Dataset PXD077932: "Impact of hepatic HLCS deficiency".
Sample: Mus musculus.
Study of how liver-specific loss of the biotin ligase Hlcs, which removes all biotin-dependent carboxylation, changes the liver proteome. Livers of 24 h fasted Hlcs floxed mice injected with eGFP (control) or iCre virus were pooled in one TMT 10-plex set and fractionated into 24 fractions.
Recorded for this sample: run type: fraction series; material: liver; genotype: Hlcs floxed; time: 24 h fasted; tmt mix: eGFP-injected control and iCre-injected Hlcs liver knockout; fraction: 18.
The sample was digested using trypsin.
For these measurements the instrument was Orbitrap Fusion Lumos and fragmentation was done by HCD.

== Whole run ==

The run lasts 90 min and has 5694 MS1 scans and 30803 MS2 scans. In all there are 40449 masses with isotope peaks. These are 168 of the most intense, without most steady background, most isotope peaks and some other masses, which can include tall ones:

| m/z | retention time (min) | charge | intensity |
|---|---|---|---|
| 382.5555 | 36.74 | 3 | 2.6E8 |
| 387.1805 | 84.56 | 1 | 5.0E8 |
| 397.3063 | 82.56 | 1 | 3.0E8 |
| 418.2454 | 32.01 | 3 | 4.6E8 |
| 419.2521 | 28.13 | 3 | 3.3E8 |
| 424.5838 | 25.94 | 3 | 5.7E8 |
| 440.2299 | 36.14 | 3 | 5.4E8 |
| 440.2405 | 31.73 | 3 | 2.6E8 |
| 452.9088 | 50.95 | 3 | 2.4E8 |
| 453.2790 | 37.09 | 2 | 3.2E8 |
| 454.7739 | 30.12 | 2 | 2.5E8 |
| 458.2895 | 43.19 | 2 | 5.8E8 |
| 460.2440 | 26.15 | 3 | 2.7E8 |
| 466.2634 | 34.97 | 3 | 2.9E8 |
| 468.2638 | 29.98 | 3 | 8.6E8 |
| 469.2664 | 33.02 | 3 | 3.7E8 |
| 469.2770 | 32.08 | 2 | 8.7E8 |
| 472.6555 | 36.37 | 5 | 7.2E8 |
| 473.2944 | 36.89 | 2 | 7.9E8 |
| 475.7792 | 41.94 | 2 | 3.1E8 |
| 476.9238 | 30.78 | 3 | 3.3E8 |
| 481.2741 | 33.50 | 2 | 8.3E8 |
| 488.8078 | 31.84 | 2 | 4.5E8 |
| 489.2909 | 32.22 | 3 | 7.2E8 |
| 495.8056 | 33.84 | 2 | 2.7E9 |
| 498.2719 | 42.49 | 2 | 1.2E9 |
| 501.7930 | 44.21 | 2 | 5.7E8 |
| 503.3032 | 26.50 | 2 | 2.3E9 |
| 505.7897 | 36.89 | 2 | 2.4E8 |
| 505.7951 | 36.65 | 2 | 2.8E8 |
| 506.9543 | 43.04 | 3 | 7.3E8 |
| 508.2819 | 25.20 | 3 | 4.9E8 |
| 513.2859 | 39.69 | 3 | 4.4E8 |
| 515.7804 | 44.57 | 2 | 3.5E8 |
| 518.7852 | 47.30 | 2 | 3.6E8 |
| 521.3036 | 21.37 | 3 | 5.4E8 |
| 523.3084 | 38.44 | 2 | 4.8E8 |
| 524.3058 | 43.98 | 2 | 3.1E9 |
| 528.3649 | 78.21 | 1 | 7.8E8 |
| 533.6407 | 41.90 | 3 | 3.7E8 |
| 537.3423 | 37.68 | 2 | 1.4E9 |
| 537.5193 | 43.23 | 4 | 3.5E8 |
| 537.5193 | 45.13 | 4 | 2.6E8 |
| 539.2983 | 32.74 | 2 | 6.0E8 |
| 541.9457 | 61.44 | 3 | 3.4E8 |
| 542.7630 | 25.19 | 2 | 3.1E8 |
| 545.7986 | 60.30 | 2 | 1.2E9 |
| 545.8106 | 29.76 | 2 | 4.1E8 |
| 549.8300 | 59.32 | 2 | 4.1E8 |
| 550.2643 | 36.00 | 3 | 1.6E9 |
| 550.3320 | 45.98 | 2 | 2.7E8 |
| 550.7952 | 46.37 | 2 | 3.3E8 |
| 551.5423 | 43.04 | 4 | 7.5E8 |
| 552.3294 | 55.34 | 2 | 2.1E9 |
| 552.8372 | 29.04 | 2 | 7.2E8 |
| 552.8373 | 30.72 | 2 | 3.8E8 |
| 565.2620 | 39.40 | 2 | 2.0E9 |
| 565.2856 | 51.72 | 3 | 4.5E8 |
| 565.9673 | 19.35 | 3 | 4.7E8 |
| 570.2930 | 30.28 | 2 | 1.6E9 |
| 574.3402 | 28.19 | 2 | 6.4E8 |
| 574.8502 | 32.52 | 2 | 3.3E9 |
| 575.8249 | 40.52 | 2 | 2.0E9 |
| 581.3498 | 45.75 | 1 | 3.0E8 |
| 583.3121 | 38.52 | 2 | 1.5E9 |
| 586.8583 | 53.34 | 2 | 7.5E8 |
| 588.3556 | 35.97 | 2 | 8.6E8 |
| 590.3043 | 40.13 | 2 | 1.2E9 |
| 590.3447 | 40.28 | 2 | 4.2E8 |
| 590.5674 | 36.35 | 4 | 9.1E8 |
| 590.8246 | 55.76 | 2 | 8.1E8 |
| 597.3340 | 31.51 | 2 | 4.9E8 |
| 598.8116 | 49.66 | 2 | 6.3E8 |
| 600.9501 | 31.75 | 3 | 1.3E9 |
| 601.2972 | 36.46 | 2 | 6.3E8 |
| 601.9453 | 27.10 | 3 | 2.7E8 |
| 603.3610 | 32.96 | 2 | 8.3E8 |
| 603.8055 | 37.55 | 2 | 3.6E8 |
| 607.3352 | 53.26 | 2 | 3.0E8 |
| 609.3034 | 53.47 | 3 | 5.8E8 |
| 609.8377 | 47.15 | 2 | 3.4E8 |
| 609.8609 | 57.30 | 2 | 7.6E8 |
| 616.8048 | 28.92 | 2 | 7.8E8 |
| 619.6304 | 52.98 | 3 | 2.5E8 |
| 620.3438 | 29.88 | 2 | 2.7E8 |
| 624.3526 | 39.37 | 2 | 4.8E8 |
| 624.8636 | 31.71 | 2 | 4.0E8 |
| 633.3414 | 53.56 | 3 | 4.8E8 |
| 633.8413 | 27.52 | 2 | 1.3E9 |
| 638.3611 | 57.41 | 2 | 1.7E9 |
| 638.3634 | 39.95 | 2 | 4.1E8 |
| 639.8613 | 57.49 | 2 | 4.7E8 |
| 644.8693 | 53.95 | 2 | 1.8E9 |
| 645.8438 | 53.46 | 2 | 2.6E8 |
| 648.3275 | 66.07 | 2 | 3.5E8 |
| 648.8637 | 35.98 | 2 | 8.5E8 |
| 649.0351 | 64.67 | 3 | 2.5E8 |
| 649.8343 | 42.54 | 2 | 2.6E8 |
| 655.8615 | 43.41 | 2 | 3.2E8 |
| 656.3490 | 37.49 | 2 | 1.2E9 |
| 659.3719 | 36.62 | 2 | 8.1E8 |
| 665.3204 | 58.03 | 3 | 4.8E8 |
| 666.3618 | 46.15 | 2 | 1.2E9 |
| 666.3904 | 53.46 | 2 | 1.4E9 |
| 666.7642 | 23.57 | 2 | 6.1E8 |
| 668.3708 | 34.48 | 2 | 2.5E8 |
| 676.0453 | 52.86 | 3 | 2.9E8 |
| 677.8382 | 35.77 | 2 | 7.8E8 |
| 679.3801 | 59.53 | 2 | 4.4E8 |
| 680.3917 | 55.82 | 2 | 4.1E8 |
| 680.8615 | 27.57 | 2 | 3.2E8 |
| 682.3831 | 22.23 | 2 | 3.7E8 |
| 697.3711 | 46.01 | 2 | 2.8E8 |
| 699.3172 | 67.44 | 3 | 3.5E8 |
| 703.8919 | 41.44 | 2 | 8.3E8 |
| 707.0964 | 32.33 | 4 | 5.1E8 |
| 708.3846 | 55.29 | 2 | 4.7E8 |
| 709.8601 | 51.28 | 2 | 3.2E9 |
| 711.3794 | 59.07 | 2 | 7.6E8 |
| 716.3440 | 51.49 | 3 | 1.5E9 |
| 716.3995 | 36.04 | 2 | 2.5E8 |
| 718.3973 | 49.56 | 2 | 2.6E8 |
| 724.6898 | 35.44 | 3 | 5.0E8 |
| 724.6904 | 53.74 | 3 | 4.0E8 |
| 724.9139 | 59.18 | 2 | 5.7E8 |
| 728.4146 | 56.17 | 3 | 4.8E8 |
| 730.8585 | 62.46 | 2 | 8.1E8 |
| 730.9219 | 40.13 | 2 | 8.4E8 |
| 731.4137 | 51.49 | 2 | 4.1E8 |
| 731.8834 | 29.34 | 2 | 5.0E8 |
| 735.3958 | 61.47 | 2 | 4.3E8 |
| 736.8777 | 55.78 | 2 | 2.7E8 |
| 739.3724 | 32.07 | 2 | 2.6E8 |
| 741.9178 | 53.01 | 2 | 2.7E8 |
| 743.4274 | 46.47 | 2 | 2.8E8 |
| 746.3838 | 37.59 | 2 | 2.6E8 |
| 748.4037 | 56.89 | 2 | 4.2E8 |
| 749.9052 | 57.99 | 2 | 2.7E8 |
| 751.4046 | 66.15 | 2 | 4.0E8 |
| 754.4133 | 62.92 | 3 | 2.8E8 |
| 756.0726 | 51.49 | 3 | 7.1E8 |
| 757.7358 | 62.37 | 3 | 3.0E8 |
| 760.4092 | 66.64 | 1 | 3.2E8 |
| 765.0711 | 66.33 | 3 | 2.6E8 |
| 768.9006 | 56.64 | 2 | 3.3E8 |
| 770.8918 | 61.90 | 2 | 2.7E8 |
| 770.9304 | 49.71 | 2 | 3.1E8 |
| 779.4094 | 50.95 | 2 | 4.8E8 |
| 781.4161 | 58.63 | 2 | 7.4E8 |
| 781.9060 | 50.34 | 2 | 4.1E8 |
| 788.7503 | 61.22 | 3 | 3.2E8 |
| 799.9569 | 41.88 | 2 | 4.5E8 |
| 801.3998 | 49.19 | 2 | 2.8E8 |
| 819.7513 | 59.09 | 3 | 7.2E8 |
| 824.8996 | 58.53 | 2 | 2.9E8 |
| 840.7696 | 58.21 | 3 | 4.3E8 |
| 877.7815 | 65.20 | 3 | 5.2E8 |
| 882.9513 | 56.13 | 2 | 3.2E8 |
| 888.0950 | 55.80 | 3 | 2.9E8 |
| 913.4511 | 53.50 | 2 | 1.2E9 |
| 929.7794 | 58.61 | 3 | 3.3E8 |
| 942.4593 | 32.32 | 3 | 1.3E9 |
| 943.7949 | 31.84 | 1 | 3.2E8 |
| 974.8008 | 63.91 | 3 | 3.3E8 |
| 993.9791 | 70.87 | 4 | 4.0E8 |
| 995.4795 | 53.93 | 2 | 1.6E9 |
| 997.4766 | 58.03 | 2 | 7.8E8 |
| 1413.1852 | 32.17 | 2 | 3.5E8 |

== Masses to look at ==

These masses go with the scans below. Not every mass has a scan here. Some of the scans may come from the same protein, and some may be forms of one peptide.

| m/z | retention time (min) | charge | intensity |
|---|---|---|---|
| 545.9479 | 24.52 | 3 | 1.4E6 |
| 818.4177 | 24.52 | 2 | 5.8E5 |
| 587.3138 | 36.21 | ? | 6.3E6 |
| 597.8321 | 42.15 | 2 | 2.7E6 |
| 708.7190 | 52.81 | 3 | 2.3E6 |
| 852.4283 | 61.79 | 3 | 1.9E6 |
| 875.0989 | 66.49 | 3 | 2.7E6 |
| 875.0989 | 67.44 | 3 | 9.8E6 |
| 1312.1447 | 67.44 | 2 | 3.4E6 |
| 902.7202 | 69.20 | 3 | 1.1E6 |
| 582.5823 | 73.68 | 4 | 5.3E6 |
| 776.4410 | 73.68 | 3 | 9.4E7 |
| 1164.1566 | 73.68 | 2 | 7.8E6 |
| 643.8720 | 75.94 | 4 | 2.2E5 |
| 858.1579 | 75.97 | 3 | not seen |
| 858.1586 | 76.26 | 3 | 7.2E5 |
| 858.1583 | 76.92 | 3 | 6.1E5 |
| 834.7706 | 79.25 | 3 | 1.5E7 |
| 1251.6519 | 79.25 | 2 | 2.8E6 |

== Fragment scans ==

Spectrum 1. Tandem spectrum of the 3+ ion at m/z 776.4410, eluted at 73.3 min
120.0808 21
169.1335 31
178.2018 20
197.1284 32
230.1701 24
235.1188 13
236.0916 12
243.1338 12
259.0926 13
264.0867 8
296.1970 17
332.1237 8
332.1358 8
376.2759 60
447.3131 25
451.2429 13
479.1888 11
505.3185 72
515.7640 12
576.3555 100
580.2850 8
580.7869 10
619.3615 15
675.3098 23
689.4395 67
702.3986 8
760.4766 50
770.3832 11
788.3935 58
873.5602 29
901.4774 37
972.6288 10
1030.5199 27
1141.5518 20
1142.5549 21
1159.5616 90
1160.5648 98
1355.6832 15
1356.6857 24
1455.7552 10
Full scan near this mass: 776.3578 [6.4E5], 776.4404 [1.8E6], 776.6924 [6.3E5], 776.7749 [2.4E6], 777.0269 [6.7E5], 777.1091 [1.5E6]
Rank 1: HPDEPVLLEEPVVLALAEK(tmt) (0.99)
From: Aldo-keto reductase family 1 member A1 (Akr1a1, Q9JII6)
Fragment ions:
| m/z | ion |
|---|---|
| 169.1335 | internal PV-CO |
| 197.1284 | internal PV |
| 230.1701 | tag ion |
| 235.1188 | b2 |
| 243.1338 | internal LE |
| 259.0926 | internal EE |
| 296.1970 | internal PVV |
| 332.1358 | b3-H2O |
| 376.2759 | y1 |
| 451.2429 | b8^2 |
| 479.1888 | b4 |
| 505.3185 | y2 |
| 515.7640 | b9^2 |
| 576.3555 | y3 |
| 580.2850 | b10^2 |
| 580.7869 | b10^2+i |
| 675.3098 | b6 |
| 689.4395 | y4 |
| 760.4766 | y5 |
| 770.3832 | b7-H2O |
| 788.3935 | b7 |
| 873.5602 | y6 |
| 901.4774 | b8 |
| 972.6288 | y7 |
| 1030.5199 | b9 |
| 1141.5518 | b10-H2O |
| 1142.5549 | b10-H2O+i |
| 1159.5616 | b10 |
| 1160.5648 | b10+i |
| 1355.6832 | b12 |
| 1356.6857 | b12+i |

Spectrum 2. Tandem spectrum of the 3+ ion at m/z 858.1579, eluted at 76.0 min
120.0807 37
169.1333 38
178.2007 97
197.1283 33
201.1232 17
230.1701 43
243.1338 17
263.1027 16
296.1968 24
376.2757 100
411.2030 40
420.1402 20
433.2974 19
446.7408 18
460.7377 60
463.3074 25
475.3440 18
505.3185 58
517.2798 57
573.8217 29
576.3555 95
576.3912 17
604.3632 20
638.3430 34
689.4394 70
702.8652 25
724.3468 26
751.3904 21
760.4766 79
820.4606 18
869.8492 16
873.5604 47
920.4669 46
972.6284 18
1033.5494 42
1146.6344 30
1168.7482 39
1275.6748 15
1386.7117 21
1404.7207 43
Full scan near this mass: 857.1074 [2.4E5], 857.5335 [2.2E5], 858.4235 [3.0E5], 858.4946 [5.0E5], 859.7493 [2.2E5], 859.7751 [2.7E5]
Rank 1: (tmt)-H(ox)PDEPVLLEEPVVLALAEK(tmt) (0.40); else (tmt)-HP(ox)DEPVLLEEPVVLALAEK(tmt) (0.30); else another sequence or form (0.30)
The site of the modification is ambiguous.
From: Aldo-keto reductase family 1 member A1 (Akr1a1, Q9JII6), if the peptide is right
Fragment ions for the first candidate:
| m/z | ion |
|---|---|
| 169.1333 | internal PV-CO |
| 197.1283 | internal PV |
| 230.1701 | tag ion |
| 243.1338 | internal LE |
| 296.1968 | internal PVV |
| 376.2757 | y1 |
| 411.2030 | b5^2 |
| 460.7377 | b6^2 |
| 505.3185 | y2 |
| 517.2798 | b7^2 |
| 573.8217 | b8^2 |
| 576.3555 | y3 |
| 638.3430 | b9^2 |
| 689.4394 | y4 |
| 702.8652 | b10^2 |
| 724.3468 | b4 |
| 751.3904 | b11^2 |
| 760.4766 | y5 |
| 873.5604 | y6 |
| 920.4669 | b6 |
| 972.6284 | y7 |
| 1033.5494 | b7 |
| 1146.6344 | b8 |
| 1168.7482 | y9 |
| 1275.6748 | b9 |
| 1386.7117 | b10-H2O |
| 1404.7207 | b10 |

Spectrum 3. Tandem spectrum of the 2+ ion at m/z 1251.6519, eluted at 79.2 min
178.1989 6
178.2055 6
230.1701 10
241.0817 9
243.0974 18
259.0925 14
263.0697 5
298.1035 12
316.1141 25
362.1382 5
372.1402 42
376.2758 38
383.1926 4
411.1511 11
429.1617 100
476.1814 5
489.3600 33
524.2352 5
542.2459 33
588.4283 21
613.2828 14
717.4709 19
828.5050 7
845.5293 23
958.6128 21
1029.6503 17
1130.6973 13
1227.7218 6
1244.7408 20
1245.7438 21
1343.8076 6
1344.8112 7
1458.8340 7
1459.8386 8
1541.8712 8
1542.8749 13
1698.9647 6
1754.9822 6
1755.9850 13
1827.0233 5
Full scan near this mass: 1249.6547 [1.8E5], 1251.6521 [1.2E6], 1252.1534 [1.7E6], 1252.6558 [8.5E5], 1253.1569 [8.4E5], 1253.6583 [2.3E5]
Rank 1: (ac)-AEEGIAAGGVM(ox)DVNTALQEVLK(tmt) (0.99)
From: Small ribosomal subunit protein eS12 (Rps12, P63323)
Fragment ions:
| m/z | ion |
|---|---|
| 230.1701 | tag ion |
| 241.0817 | internal EE-H2O |
| 243.0974 | b2 |
| 259.0925 | internal EE |
| 263.0697 | internal M(ox)D |
| 298.1035 | internal EEG-H2O |
| 316.1141 | internal EEG |
| 362.1382 | internal VM(ox)D |
| 372.1402 | b3 |
| 376.2758 | y1 |
| 411.1511 | b4-H2O |
| 429.1617 | b4 |
| 476.1814 | internal M(ox)DVN |
| 489.3600 | y2 |
| 524.2352 | b5-H2O |
| 542.2459 | b5 |
| 588.4283 | y3 |
| 613.2828 | b6 |
| 717.4709 | y4 |
| 828.5050 | y5-NH3 |
| 845.5293 | y5 |
| 958.6128 | y6 |
| 1029.6503 | y7 |
| 1130.6973 | y8 |
| 1227.7218 | y9-NH3 |
| 1244.7408 | y9 |
| 1245.7438 | y9+i |
| 1343.8076 | y10 |
| 1344.8112 | y10+i |
| 1458.8340 | y11 |
| 1459.8386 | y11+i |
| 1541.8712 | y12-CH4SO |
| 1542.8749 | y12-CH4SO+i |
| 1754.9822 | y15-CH4SO |

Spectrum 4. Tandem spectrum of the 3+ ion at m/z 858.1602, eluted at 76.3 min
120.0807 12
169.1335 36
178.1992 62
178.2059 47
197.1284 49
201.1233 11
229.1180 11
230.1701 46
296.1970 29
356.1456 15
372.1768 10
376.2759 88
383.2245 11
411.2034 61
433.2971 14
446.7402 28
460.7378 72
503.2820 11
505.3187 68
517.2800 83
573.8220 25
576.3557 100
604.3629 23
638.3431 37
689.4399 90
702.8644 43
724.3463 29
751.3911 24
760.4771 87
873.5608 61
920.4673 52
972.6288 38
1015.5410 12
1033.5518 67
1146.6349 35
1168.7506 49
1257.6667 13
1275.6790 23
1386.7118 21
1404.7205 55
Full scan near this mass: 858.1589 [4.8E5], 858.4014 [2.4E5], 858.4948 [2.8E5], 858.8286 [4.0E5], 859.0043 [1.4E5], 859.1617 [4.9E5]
Relative to scan 1, this peptide measures about 245.16 Da heavier. The peaks in common include scan 1's y1, y2, y3, y4, y5, y6 and y7. Shifted by that mass, divided by the ion's charge: that scan's b4 to 724.3463, b6 to 920.4673, b7 to 1033.5518, b8 to 1146.6349, b8^2 to 573.8220.
Rank 1: (tmt)-H(ox)PDEPVLLEEPVVLALAEK(tmt) (0.70); else (tmt)-HP(ox)DEPVLLEEPVVLALAEK(tmt) (0.05); else another sequence or form (0.25)
The site of the modification is ambiguous.
From: Aldo-keto reductase family 1 member A1 (Akr1a1, Q9JII6), if the peptide is right
Fragment ions for the first candidate:
| m/z | ion |
|---|---|
| 169.1335 | internal PV-CO |
| 197.1284 | internal PV |
| 230.1701 | tag ion |
| 296.1970 | internal PVV |
| 356.1456 | internal EEP |
| 372.1768 | internal LEE |
| 376.2759 | y1 |
| 383.2245 | b1 |
| 411.2034 | b5^2 |
| 460.7378 | b6^2 |
| 505.3187 | y2 |
| 517.2800 | b7^2 |
| 573.8220 | b8^2 |
| 576.3557 | y3 |
| 638.3431 | b9^2 |
| 689.4399 | y4 |
| 702.8644 | b10^2 |
| 724.3463 | b4 |
| 751.3911 | b11^2 |
| 760.4771 | y5 |
| 873.5608 | y6 |
| 920.4673 | b6 |
| 972.6288 | y7 |
| 1015.5410 | b7-H2O |
| 1033.5518 | b7 |
| 1146.6349 | b8 |
| 1168.7506 | y9 |
| 1257.6667 | b9-H2O |
| 1275.6790 | b9 |
| 1386.7118 | b10-H2O |
| 1404.7205 | b10 |

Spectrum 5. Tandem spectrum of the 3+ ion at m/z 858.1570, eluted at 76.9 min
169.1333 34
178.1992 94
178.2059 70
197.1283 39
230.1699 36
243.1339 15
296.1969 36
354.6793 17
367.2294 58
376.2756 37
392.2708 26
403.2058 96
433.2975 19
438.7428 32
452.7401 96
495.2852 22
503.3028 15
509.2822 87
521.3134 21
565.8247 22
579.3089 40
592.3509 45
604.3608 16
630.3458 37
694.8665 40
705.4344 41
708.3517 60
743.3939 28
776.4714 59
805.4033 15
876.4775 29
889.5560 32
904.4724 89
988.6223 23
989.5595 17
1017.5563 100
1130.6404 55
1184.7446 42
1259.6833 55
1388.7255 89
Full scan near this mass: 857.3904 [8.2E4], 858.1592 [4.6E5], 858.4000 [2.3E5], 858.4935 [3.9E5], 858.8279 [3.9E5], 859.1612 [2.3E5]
Rank 1: unassigned

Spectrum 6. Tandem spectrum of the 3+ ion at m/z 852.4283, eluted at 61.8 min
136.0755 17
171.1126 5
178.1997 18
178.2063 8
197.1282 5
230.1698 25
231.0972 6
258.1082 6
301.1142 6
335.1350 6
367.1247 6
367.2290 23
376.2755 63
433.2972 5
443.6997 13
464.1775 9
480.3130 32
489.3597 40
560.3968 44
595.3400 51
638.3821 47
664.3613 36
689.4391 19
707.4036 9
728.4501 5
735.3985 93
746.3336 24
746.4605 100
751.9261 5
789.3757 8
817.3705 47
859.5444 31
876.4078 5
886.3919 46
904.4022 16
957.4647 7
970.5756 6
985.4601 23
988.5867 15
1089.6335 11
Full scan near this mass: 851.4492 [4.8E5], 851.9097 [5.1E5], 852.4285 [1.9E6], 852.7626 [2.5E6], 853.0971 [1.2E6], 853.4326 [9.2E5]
Rank 1: (tmt)-HIDC(triox)ASVYGNETEIGEALK(tmt) (0.90)
From: Aldo-keto reductase family 1 member A1 (Akr1a1, Q9JII6)
Fragment ions:
| m/z | ion |
|---|---|
| 136.0755 | immonium Y |
| 171.1126 | internal IG |
| 230.1698 | tag ion |
| 231.0972 | internal ET |
| 258.1082 | internal GEA |
| 301.1142 | internal GNE |
| 335.1350 | internal YGN |
| 367.2290 | b1 |
| 376.2755 | y1 |
| 443.6997 | b6-H2O^2 |
| 464.1775 | internal YGNE |
| 480.3130 | b2 |
| 489.3597 | y2 |
| 560.3968 | y3 |
| 595.3400 | b3 |
| 689.4391 | y4 |
| 728.4501 | y5-H2O |
| 746.3336 | b4 |
| 746.4605 | y5 |
| 789.3757 | a5 |
| 817.3705 | b5 |
| 859.5444 | y6 |
| 876.4078 | a6 |
| 886.3919 | b6-H2O |
| 904.4022 | b6 |
| 970.5756 | y7-H2O |
| 985.4601 | b7-H2O |
| 988.5867 | y7 |
| 1089.6335 | y8 |

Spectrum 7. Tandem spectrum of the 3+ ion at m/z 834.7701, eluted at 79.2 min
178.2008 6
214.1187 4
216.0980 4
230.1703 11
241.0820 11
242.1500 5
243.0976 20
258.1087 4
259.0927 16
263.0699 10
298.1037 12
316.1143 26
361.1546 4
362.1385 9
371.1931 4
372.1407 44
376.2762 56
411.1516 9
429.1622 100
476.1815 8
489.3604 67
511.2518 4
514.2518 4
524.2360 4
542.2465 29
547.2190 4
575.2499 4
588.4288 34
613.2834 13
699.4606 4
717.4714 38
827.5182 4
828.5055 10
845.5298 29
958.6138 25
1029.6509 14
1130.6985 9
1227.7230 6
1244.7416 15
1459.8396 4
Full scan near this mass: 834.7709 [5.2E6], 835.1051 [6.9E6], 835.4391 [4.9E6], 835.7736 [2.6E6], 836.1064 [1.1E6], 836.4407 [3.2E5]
Same neutral mass as scan 3, at another charge and at about the same time. Recurring here: scan 3's y2, y3, y4, y5, y6, y7, y8 and y9.
Rank 1: (ac)-AEEGIAAGGVM(ox)DVNTALQEVLK(tmt) (0.99)
From: Small ribosomal subunit protein eS12 (Rps12, P63323)
Fragment ions:
| m/z | ion |
|---|---|
| 214.1187 | internal VN |
| 216.0980 | internal NT |
| 230.1703 | tag ion |
| 241.0820 | internal EE-H2O |
| 242.1500 | internal LQ |
| 243.0976 | b2 |
| 258.1087 | internal QE |
| 259.0927 | internal EE |
| 263.0699 | internal M(ox)D |
| 298.1037 | internal EEG-H2O |
| 316.1143 | internal EEG |
| 361.1546 | internal GGVM(ox) |
| 362.1385 | internal VM(ox)D |
| 371.1931 | internal LQE |
| 372.1407 | b3 |
| 376.2762 | y1 |
| 411.1516 | b4-H2O |
| 429.1622 | b4 |
| 476.1815 | internal M(ox)DVN |
| 489.3604 | y2 |
| 514.2518 | a5 |
| 524.2360 | b5-H2O |
| 542.2465 | b5 |
| 588.4288 | y3 |
| 613.2834 | b6 |
| 699.4606 | y4-H2O |
| 717.4714 | y4 |
| 827.5182 | y5-H2O |
| 828.5055 | y5-NH3 |
| 845.5298 | y5 |
| 958.6138 | y6 |
| 1029.6509 | y7 |
| 1130.6985 | y8 |
| 1227.7230 | y9-NH3 |
| 1244.7416 | y9 |

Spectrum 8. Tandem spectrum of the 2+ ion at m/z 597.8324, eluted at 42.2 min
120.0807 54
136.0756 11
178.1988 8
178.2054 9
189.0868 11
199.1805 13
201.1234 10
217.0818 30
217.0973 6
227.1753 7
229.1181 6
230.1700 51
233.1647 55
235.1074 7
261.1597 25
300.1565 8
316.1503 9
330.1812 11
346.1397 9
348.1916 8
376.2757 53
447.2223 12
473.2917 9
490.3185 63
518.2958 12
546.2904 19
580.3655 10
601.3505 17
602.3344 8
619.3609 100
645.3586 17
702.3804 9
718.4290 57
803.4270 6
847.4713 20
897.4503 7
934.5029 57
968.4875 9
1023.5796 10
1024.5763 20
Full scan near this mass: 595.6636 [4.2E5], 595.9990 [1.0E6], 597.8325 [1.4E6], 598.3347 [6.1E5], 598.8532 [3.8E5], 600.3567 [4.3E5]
Rank 1: LFSEVENK(tmt) (0.99)
From: Insulin-degrading enzyme (Ide, Q9JHR7)
Fragment ions:
| m/z | ion |
|---|---|
| 120.0807 | immonium F |
| 189.0868 | internal SE-CO |
| 201.1234 | internal EV-CO |
| 217.0818 | internal SE |
| 217.0973 | internal FS-H2O |
| 229.1181 | internal EV |
| 230.1700 | tag ion |
| 233.1647 | a2 |
| 235.1074 | internal FS |
| 261.1597 | b2 |
| 316.1503 | internal SEV |
| 330.1812 | b3-H2O |
| 348.1916 | b3 |
| 376.2757 | y1 |
| 473.2917 | y2-NH3 |
| 490.3185 | y2 |
| 601.3505 | y3-H2O |
| 602.3344 | y3-NH3 |
| 619.3609 | y3 |
| 718.4290 | y4 |
| 847.4713 | y5 |
| 934.5029 | y6 |

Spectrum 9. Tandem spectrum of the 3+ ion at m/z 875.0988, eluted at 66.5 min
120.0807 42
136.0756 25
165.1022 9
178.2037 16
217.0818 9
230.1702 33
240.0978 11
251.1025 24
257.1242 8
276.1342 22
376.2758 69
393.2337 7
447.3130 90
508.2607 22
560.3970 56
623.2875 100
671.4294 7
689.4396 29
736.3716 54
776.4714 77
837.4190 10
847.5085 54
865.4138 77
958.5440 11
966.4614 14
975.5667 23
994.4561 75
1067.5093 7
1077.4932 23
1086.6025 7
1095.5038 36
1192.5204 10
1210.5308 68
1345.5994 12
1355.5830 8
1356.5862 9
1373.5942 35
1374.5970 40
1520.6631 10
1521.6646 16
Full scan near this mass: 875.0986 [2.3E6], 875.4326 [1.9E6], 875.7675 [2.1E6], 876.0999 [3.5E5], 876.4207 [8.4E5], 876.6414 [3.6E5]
Rank 1: (tmt)-YDDIEETN(deam)YFQQASELAK(tmt) (0.99)
From: NADH-ubiquinone oxidoreductase 75 kDa subunit, mitochondrial (Ndufs1, Q91VD9)
Fragment ions:
| m/z | ion |
|---|---|
| 120.0807 | immonium F |
| 136.0756 | immonium Y |
| 217.0818 | internal TN(deam) |
| 230.1702 | tag ion |
| 257.1242 | internal QQ |
| 276.1342 | internal FQ |
| 376.2758 | y1 |
| 393.2337 | b1 |
| 447.3130 | y2 |
| 508.2607 | b2 |
| 560.3970 | y3 |
| 623.2875 | b3 |
| 671.4294 | y4-H2O |
| 689.4396 | y4 |
| 736.3716 | b4 |
| 776.4714 | y5 |
| 837.4190 | a5 |
| 847.5085 | y6 |
| 865.4138 | b5 |
| 958.5440 | y7-NH3 |
| 966.4614 | a6 |
| 975.5667 | y7 |
| 994.4561 | b6 |
| 1067.5093 | a7 |
| 1077.4932 | b7-H2O |
| 1086.6025 | y8-NH3 |
| 1095.5038 | b7 |
| 1192.5204 | b8-H2O |
| 1210.5308 | b8 |
| 1345.5994 | a9 |
| 1355.5830 | b9-H2O |
| 1356.5862 | b9-H2O+i |
| 1373.5942 | b9 |
| 1374.5970 | b9+i |
| 1520.6631 | b10 |
| 1521.6646 | b10+i |

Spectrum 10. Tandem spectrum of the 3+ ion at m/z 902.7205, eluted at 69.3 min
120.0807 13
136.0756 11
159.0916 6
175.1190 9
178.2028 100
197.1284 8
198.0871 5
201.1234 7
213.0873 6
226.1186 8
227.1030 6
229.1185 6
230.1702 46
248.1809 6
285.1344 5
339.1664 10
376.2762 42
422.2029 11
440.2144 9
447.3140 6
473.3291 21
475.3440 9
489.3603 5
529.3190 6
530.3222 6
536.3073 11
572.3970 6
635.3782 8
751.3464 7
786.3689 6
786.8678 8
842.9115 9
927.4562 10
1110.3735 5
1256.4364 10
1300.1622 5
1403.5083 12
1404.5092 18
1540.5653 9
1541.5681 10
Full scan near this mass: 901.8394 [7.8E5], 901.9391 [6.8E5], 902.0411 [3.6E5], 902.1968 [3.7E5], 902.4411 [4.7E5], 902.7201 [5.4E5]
Rank 1: unidentified

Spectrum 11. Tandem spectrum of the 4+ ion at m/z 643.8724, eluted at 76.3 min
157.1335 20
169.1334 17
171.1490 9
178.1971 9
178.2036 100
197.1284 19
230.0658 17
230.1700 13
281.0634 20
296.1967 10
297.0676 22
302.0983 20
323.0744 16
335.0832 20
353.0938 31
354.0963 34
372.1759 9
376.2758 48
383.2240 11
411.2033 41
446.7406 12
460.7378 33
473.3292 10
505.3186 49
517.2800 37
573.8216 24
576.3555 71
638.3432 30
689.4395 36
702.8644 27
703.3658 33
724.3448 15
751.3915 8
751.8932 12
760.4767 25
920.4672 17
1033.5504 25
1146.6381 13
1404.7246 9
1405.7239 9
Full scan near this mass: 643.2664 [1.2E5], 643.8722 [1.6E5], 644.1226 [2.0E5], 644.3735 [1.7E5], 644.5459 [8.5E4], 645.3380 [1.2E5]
Relative to scan 1, this peptide measures about 245.16 Da heavier. The peaks in common include scan 1's y1, y2, y3, y4 and y5. Moved by the same mass, divided by the ion's charge: that scan's b4 to 724.3448, b6 to 920.4672, b7 to 1033.5504, b8 to 1146.6381, b8^2 to 573.8216.
Rank 1: (tmt)-H(ox)PDEPVLLEEPVVLALAEK(tmt) (0.85); else another sequence or form (0.15)
From: Aldo-keto reductase family 1 member A1 (Akr1a1, Q9JII6)
Fragment ions:
| m/z | ion |
|---|---|
| 169.1334 | internal PV-CO |
| 197.1284 | internal PV |
| 230.1700 | tag ion |
| 296.1967 | internal PVV |
| 372.1759 | internal LEE |
| 376.2758 | y1 |
| 383.2240 | b1 |
| 411.2033 | b5^2 |
| 460.7378 | b6^2 |
| 505.3186 | y2 |
| 517.2800 | b7^2 |
| 573.8216 | b8^2 |
| 576.3555 | y3 |
| 638.3432 | b9^2 |
| 689.4395 | y4 |
| 702.8644 | b10^2 |
| 703.3658 | b10^2+i |
| 724.3448 | b4 |
| 751.3915 | b11^2 |
| 751.8932 | b11^2+i |
| 760.4767 | y5 |
| 920.4672 | b6 |
| 1033.5504 | b7 |
| 1146.6381 | b8 |
| 1404.7246 | b10 |
| 1405.7239 | b10+i |

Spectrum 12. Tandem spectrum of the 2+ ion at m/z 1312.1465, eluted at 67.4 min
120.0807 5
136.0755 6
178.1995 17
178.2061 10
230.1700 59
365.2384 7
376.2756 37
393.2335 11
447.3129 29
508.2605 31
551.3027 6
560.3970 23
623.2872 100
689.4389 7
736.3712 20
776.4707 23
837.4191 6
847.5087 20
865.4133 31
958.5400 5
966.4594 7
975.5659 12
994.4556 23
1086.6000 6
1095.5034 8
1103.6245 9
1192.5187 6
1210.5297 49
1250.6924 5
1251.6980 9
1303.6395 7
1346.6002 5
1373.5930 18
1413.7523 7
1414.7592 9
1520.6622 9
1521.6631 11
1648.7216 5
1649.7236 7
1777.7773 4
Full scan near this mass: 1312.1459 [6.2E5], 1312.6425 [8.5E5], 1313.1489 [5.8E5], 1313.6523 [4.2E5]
Same neutral mass as scan 9, at another charge. The peaks in common include scan 9's b10, y1, y2, y3, y4, y5, y6 and y7.
Rank 1: (tmt)-YDDIEETN(deam)YFQQASELAK(tmt) (0.99)
From: NADH-ubiquinone oxidoreductase 75 kDa subunit, mitochondrial (Ndufs1, Q91VD9)
Fragment ions:
| m/z | ion |
|---|---|
| 120.0807 | immonium F |
| 136.0755 | immonium Y |
| 230.1700 | tag ion |
| 365.2384 | a1 |
| 376.2756 | y1 |
| 393.2335 | b1 |
| 447.3129 | y2 |
| 508.2605 | b2 |
| 560.3970 | y3 |
| 623.2872 | b3 |
| 689.4389 | y4 |
| 736.3712 | b4 |
| 776.4707 | y5 |
| 837.4191 | a5 |
| 847.5087 | y6 |
| 865.4133 | b5 |
| 958.5400 | y7-NH3 |
| 966.4594 | a6 |
| 975.5659 | y7 |
| 994.4556 | b6 |
| 1086.6000 | y8-NH3 |
| 1095.5034 | b7 |
| 1103.6245 | y8 |
| 1192.5187 | b8-H2O |
| 1210.5297 | b8 |
| 1250.6924 | y9 |
| 1303.6395 | precursor-NH3^2 |
| 1373.5930 | b9 |
| 1413.7523 | y10 |
| 1414.7592 | y10+i |
| 1520.6622 | b10 |
| 1521.6631 | b10+i |
| 1648.7216 | b11 |
| 1649.7236 | b11+i |

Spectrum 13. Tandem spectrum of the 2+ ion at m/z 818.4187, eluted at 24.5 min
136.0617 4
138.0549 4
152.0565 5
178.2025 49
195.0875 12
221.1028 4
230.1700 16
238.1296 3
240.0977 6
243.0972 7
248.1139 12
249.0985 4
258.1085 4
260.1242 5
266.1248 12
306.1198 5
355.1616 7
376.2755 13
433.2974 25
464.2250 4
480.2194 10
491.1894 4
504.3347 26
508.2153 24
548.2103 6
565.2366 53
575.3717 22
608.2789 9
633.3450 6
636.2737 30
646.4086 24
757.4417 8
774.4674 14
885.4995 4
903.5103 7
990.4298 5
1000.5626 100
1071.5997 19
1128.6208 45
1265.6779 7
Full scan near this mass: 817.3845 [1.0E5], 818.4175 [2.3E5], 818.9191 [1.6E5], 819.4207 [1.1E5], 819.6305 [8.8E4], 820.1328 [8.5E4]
Rank 1: (ac)-AEQHGAPEQAAAGK(tmt) (0.99)
From: Beta-crystallin B3 (Crybb3, Q9JJU9)
Fragment ions:
| m/z | ion |
|---|---|
| 195.0875 | internal HG |
| 230.1700 | tag ion |
| 238.1296 | internal QH-CO |
| 240.0977 | internal EQ-H2O |
| 243.0972 | b2 |
| 258.1085 | internal EQ |
| 266.1248 | internal QH |
| 355.1616 | internal PEQ |
| 376.2755 | y1 |
| 433.2974 | y2 |
| 480.2194 | a4 |
| 491.1894 | b4-NH3 |
| 504.3347 | y3 |
| 508.2153 | b4 |
| 548.2103 | b5-NH3 |
| 565.2366 | b5 |
| 575.3717 | y4 |
| 608.2789 | a6 |
| 633.3450 | y11^2 |
| 636.2737 | b6 |
| 646.4086 | y5 |
| 757.4417 | y6-NH3 |
| 774.4674 | y6 |
| 885.4995 | y7-H2O |
| 903.5103 | y7 |
| 990.4298 | b9 |
| 1000.5626 | y8 |
| 1071.5997 | y9 |
| 1128.6208 | y10 |
| 1265.6779 | y11 |

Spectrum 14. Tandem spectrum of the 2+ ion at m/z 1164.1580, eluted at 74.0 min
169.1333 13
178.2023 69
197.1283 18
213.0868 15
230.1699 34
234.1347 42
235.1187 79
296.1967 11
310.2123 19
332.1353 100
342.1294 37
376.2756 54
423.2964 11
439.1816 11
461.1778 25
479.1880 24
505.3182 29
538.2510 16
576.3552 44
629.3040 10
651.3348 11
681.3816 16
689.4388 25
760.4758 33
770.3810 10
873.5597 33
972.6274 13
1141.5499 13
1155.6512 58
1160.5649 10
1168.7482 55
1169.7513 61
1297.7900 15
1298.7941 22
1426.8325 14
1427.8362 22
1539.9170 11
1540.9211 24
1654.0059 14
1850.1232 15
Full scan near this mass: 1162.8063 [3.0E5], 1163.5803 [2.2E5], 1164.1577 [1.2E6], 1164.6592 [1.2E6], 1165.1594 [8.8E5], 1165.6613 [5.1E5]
The same neutral mass as scan 1, in a different charge state. Recurring here: scan 1's b4, y1, y2, y3, y4, y5, y6 and y7.
Rank 1: HPDEPVLLEEPVVLALAEK(tmt) (0.99)
From: Aldo-keto reductase family 1 member A1 (Akr1a1, Q9JII6)
Fragment ions:
| m/z | ion |
|---|---|
| 169.1333 | internal PV-CO |
| 197.1283 | internal PV |
| 213.0868 | internal PD |
| 230.1699 | tag ion |
| 235.1187 | b2 |
| 296.1967 | internal PVV |
| 310.2123 | internal PVL |
| 332.1353 | b3-H2O |
| 342.1294 | internal PDE |
| 376.2756 | y1 |
| 423.2964 | internal PVLL |
| 439.1816 | internal PDEP |
| 461.1778 | b4-H2O |
| 479.1880 | b4 |
| 505.3182 | y2 |
| 538.2510 | internal PDEPV |
| 576.3552 | y3 |
| 651.3348 | internal PDEPVL |
| 681.3816 | internal PVLLEE |
| 689.4388 | y4 |
| 760.4758 | y5 |
| 770.3810 | b7-H2O |
| 873.5597 | y6 |
| 972.6274 | y7 |
| 1141.5499 | b10-H2O |
| 1155.6512 | precursor-NH3^2 |
| 1168.7482 | y9 |
| 1169.7513 | y9+i |
| 1297.7900 | y10 |
| 1298.7941 | y10+i |
| 1426.8325 | y11 |
| 1427.8362 | y11+i |
| 1539.9170 | y12 |

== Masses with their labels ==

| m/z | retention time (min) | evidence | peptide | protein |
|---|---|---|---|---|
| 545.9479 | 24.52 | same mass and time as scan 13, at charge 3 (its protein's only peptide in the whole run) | (ac)-AEQHGAPEQAAAGK(tmt) | Crybb3 (rests on one peptide) |
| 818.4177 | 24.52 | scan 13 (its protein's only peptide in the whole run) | (ac)-AEQHGAPEQAAAGK(tmt) | Crybb3 (rests on one peptide) |
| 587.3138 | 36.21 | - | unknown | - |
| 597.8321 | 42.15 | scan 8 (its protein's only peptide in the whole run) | LFSEVENK(tmt) | Ide (rests on one peptide) |
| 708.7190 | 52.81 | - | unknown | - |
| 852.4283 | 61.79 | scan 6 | (tmt)-HIDC(triox)ASVYGNETEIGEALK(tmt) | Akr1a1 |
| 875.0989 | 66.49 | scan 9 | (tmt)-YDDIEETN(deam)YFQQASELAK(tmt) | Ndufs1 |
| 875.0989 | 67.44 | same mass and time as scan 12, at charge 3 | (tmt)-YDDIEETN(deam)YFQQASELAK(tmt) | Ndufs1 |
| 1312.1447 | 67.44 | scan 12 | (tmt)-YDDIEETN(deam)YFQQASELAK(tmt) | Ndufs1 |
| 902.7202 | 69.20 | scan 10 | unknown | - |
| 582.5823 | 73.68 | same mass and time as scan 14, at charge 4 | HPDEPVLLEEPVVLALAEK(tmt) | Akr1a1 |
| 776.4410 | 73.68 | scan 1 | HPDEPVLLEEPVVLALAEK(tmt) | Akr1a1 |
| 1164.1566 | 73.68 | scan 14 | HPDEPVLLEEPVVLALAEK(tmt) | Akr1a1 |
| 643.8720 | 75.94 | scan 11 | (tmt)-H(ox)PDEPVLLEEPVVLALAEK(tmt) | Akr1a1 |
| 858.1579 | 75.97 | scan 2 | (tmt)-H(ox)PDEPVLLEEPVVLALAEK(tmt) (only a guess) | Akr1a1, if the peptide is right |
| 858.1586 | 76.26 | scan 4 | (tmt)-H(ox)PDEPVLLEEPVVLALAEK(tmt) (uncertain) | Akr1a1, if the peptide is right |
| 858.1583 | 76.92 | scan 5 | unknown | - |
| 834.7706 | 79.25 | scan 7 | (ac)-AEEGIAAGGVM(ox)DVNTALQEVLK(tmt) | Rps12 |
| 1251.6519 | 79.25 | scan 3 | (ac)-AEEGIAAGGVM(ox)DVNTALQEVLK(tmt) | Rps12 |

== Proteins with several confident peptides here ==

- Scans 1, 6, 11 and 14: 2 peptides of Aldo-keto reductase family 1 member A1 (Akr1a1, Q9JII6). These scans cover residues 43-61 and 222-240 of its 325 residues. Scans 2 and 4 may belong here too.